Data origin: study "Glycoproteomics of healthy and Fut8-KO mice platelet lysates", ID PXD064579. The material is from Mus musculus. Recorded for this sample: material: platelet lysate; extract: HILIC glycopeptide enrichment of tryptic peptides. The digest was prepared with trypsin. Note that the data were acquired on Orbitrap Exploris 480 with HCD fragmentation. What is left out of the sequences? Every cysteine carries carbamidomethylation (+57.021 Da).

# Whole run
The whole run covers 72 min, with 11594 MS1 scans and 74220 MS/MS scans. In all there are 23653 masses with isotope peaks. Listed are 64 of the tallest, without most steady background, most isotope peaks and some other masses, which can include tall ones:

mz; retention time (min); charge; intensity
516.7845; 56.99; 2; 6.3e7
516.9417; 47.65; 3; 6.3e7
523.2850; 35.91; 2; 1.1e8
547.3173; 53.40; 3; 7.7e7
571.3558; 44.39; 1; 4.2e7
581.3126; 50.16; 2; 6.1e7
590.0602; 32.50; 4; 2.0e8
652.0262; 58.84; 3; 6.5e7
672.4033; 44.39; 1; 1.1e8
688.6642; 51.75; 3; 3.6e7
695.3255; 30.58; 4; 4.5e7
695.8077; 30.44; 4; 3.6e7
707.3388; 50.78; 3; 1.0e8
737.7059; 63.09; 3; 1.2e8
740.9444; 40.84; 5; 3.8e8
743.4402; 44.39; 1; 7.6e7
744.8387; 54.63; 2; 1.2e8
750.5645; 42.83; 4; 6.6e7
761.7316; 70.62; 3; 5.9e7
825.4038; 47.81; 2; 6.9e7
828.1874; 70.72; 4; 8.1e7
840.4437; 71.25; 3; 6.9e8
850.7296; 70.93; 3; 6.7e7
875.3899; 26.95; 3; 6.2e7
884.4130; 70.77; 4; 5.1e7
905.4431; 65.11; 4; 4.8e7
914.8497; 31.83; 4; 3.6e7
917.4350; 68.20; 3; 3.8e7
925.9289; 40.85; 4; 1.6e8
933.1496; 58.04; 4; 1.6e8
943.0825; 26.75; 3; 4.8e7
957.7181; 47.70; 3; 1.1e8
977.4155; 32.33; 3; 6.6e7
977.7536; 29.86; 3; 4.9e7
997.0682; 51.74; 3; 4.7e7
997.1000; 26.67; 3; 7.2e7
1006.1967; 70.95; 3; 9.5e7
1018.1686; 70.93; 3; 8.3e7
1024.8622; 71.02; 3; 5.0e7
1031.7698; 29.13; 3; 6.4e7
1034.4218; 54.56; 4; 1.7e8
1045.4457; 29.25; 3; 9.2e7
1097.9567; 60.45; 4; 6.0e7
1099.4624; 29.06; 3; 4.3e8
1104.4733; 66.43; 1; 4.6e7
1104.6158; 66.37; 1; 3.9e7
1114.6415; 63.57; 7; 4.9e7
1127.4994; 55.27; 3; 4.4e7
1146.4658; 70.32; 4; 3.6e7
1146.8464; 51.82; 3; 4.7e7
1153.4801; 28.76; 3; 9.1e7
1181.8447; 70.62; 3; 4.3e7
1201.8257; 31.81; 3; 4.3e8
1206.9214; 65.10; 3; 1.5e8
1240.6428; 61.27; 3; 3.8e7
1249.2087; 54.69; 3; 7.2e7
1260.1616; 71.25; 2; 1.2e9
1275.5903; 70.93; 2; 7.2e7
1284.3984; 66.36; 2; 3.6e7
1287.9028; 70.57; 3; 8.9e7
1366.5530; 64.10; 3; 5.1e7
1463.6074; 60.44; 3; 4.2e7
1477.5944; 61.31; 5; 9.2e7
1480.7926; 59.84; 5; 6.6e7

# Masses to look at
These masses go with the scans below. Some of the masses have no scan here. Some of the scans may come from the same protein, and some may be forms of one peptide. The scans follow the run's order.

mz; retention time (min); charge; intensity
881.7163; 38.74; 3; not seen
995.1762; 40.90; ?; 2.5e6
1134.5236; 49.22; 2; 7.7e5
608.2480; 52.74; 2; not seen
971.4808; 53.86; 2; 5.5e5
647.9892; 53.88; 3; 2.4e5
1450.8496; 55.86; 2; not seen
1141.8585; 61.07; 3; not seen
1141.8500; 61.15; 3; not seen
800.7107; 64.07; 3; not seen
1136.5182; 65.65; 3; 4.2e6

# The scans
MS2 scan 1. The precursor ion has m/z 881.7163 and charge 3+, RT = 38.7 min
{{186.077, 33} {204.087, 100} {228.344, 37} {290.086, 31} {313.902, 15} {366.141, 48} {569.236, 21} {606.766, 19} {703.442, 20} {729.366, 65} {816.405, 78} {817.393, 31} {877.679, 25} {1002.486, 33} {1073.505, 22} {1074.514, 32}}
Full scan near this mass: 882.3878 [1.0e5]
Interpreted peaks: b5-H2O (569.236), y6 (729.366), y7 (816.405), y8 (1002.486), y9 (1073.505), y9 13C (1074.514)
Rank 1: ESQNQSDSKDYGTEAWSPQNSQR as its M+1 isotope
Probability: 60%
From: Sterile alpha motif domain-containing protein 9-like (Samd9l, Q69Z37), if the peptide is right

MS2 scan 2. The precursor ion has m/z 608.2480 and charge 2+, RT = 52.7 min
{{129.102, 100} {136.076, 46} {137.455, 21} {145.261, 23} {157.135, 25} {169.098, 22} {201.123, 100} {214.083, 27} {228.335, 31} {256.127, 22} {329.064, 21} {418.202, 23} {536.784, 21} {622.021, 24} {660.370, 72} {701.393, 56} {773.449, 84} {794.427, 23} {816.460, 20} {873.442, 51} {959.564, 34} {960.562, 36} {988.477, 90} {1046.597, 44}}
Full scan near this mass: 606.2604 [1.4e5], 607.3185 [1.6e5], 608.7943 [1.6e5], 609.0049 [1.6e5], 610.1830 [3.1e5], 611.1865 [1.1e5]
Interpreted peaks: nothing assigned
Rank 1: no confident match

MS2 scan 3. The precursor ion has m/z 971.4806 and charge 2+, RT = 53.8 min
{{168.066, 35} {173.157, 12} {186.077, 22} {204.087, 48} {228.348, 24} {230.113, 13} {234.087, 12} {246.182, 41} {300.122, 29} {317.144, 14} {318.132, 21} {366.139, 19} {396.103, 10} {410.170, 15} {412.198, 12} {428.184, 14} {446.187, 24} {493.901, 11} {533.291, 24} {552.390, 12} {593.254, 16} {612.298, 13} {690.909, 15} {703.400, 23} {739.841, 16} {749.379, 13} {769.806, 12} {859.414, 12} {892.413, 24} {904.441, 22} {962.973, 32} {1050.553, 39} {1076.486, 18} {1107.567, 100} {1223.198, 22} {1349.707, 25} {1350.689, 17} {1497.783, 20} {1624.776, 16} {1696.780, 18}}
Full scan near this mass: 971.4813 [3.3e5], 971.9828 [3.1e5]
Interpreted peaks: int(TQ) (230.113), y2 (246.182), b3-H2O (300.122), int(STQ) (317.144), b3 (318.132), b4-H2O (428.184), b4 (446.187), y5 (533.291), b5 (593.254), y7 (703.400), b14-H2O^2 (739.841), b8 (892.413), prec-NH3^2 (962.973), y10 (1050.553), b10 (1076.486), y11 (1107.567), y13 (1349.707), b16 (1696.780)
Rank 1: (ac)-SSTQFNKGPSYGLSAEVK
Probability: 99%
From: Calponin-2 (Cnn2, Q08093)

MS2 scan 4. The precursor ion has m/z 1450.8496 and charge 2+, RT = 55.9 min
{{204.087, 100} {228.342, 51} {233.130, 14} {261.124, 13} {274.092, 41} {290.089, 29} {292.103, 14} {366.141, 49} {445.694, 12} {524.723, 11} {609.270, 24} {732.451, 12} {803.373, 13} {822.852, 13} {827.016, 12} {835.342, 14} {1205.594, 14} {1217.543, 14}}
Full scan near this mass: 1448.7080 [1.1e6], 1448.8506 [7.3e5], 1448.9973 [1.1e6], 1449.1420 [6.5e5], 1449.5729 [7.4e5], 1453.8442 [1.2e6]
Interpreted peaks: nothing assigned
Rank 1: unassigned

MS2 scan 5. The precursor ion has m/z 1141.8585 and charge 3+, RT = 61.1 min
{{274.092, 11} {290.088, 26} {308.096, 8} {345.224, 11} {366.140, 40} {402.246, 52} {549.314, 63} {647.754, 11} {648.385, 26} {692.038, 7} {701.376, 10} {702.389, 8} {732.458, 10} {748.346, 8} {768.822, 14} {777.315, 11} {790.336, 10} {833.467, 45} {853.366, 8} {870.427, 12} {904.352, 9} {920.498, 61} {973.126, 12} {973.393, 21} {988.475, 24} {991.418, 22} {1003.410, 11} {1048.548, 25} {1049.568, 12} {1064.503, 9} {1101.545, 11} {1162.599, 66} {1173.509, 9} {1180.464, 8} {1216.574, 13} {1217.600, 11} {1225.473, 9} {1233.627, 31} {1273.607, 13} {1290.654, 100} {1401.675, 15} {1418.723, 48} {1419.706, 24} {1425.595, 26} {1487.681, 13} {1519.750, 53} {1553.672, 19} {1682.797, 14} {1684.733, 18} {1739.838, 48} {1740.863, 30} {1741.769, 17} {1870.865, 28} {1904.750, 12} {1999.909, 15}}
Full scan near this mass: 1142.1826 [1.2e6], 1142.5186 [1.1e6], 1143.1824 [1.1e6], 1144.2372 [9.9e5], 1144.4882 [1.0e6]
Interpreted peaks: y3 (345.224), y4 (402.246), y5 (549.314), b12-H2O^2 (647.754), y6 (648.385), b14-NH3^2 (768.822), b7 (790.336), y8 (833.467), y17^2 (870.427), y9 (920.498), b9-H2O (973.393), b9 (991.418), b18^2 (1003.410), y10 (1048.548), y11 (1162.599), b11 (1225.473), y12 (1233.627), y13-NH3 (1273.607), y13 (1290.654), y14-NH3 (1401.675), y14 (1418.723), b13 (1425.595), y15 (1519.750), b14 (1553.672), y16 (1682.797), y17 (1739.838), y18 (1870.865), b17 (1904.750)
Rank 1: LGTDKCDNSSM(ox)SLQMGYTQGANQSGQVFGLGR
Probability: 90%
From: Calponin-2 (Cnn2, Q08093)

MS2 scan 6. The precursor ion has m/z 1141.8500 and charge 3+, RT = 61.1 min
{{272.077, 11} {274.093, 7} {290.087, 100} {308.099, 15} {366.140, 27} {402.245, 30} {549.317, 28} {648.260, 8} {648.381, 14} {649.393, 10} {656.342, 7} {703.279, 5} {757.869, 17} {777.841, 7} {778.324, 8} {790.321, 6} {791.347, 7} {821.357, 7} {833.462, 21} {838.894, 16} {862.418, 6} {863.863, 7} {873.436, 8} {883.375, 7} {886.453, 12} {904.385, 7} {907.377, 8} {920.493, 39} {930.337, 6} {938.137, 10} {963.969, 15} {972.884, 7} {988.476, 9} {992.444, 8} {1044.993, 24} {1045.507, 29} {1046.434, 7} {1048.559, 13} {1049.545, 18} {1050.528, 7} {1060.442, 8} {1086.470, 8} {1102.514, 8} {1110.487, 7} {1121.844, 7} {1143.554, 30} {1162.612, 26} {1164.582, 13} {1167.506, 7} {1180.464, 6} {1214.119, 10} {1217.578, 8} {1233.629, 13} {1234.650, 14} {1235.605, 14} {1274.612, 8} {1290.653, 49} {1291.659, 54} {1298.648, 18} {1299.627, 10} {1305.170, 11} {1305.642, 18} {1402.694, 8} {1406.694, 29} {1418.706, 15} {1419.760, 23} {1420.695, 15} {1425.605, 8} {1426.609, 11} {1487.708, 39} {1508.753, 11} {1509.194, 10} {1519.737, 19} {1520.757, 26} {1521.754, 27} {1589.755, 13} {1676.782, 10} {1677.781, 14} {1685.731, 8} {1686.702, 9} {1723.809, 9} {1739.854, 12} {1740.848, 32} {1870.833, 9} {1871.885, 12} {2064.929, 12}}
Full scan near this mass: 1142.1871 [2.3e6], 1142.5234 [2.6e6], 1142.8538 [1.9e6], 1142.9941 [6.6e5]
Same precursor as scan 5 and at about the same time. The peaks in common include that scan's y9, y10, y11, y12, y13, y14, y15 and y17.
Interpreted peaks: y4 (402.245), y5 (549.317), b12-NH3^2 (648.260), y6 (648.381), y8 (833.462), b8 (904.385), y9 (920.493), y10 (1048.559), b10-H2O (1060.442), y11 (1162.612), y12 (1233.629), y13 (1290.653), y13 13C (1291.659), y14 (1418.706), b13 (1425.605), b13 13C (1426.609), y15 (1519.737), y17 (1739.854)
Rank 1: LGTDKCDNSSM(ox)SLQMGYTQGANQSGQVFGLGR
Probability: 75%
Close rivals: LGTDKCDNSSMSLQM(ox)GYTQGANQSGQVFGLGR, probability 15%
Localization is not certain.
From: Calponin-2 (Cnn2, Q08093)

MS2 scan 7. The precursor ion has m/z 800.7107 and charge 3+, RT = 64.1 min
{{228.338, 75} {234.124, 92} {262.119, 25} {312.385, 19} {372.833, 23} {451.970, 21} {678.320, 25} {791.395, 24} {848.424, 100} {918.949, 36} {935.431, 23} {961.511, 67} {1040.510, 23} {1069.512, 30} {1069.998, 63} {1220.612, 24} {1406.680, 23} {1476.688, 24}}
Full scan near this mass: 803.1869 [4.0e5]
Interpreted peaks: a2 (234.124), b2 (262.119), y6 (678.320), y7 (791.395), y8 (848.424), y17^2 (918.949), y9 (961.511), y20^2 (1069.512), b20^2 (1069.998), y11 (1220.612)
Rank 1: NFDDATMKAGQCVIGLQMGTNK as its M+1 isotope
Probability: 90%
From: Calponin-2 (Cnn2, Q08093)

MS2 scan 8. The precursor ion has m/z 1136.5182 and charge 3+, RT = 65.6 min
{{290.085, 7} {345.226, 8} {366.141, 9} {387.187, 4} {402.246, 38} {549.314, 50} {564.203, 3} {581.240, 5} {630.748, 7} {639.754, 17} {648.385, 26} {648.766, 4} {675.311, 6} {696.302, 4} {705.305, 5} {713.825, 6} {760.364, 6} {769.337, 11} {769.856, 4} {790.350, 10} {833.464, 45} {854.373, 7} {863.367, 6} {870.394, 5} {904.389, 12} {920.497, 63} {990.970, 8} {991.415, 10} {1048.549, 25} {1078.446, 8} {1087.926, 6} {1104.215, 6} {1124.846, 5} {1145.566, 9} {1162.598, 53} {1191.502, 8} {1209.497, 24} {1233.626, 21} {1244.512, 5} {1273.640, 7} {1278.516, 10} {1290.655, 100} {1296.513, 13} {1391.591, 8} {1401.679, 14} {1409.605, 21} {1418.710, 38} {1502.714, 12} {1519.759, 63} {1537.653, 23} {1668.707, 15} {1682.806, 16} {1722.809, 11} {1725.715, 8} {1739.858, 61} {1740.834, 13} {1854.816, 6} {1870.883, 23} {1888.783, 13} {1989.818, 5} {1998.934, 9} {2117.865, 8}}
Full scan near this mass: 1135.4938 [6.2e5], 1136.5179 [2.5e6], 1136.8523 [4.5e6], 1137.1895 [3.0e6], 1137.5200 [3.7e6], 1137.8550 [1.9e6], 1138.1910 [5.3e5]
Compared with scan 5, this peptide measures about 16.02 Da lighter. Shared peaks include that scan's y11, y12, y13, y14, y15, y16, y17 and y18. Moved by the same mass: that scan's b13 to 1409.605, b14 to 1537.653.
Interpreted peaks: y3 (345.226), b4 (387.187), y4 (402.246), y5 (549.314), b12-H2O^2 (639.754), y6 (648.385), b12^2 (648.766), b6 (675.311), b13-H2O^2 (696.302), b13^2 (705.305), b14^2 (769.337), b7 (790.350), y8 (833.464), b16-H2O^2 (854.373), b16^2 (863.367), b8 (904.389), y9 (920.497), y19-H2O^2 (990.970), b9 (991.415), y10 (1048.549), b10 (1078.446), y11-NH3 (1145.566), y11 (1162.598), b11 (1209.497), y12 (1233.626), b23^2 (1244.512), y13-NH3 (1273.640), b12-H2O (1278.516), y13 (1290.655), b12 (1296.513), b13-H2O (1391.591), y14-NH3 (1401.679), b13 (1409.605), y14 (1418.710), y15-NH3 (1502.714), y15 (1519.759), b14 (1537.653), b15 (1668.707), y16 (1682.806), y17-NH3 (1722.809), b16 (1725.715), y17 (1739.858), y18 (1870.883), b17 (1888.783), b18 (1989.818), y19 (1998.934), b19 (2117.865)
Rank 1: LGTDKCDNSSMSLQMGYTQGANQSGQVFGLGR
Probability: 99%
From: Calponin-2 (Cnn2, Q08093)

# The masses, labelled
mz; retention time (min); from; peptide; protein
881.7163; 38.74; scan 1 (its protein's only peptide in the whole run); ESQNQSDSKDYGTEAWSPQNSQR as its M+1 isotope (uncertain); Samd9l, if the peptide is right (rests on one peptide)
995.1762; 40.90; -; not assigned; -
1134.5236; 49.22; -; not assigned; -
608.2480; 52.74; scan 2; not assigned; -
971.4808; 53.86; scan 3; (ac)-SSTQFNKGPSYGLSAEVK; Cnn2
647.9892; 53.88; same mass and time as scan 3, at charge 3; (ac)-SSTQFNKGPSYGLSAEVK; Cnn2
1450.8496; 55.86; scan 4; not assigned; -
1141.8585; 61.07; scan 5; LGTDKCDNSSM(ox)SLQMGYTQGANQSGQVFGLGR; Cnn2
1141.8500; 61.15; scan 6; LGTDKCDNSSM(ox)SLQMGYTQGANQSGQVFGLGR (site uncertain); Cnn2
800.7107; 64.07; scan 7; NFDDATMKAGQCVIGLQMGTNK as its M+1 isotope; Cnn2
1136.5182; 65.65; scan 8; LGTDKCDNSSMSLQMGYTQGANQSGQVFGLGR; Cnn2

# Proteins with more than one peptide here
- Scans 3, 5, 6, 7 and 8: 3 peptides of Calponin-2 (Cnn2, Q08093). These scans cover residues 2-19, 153-174 and 235-266 of its 305 residues.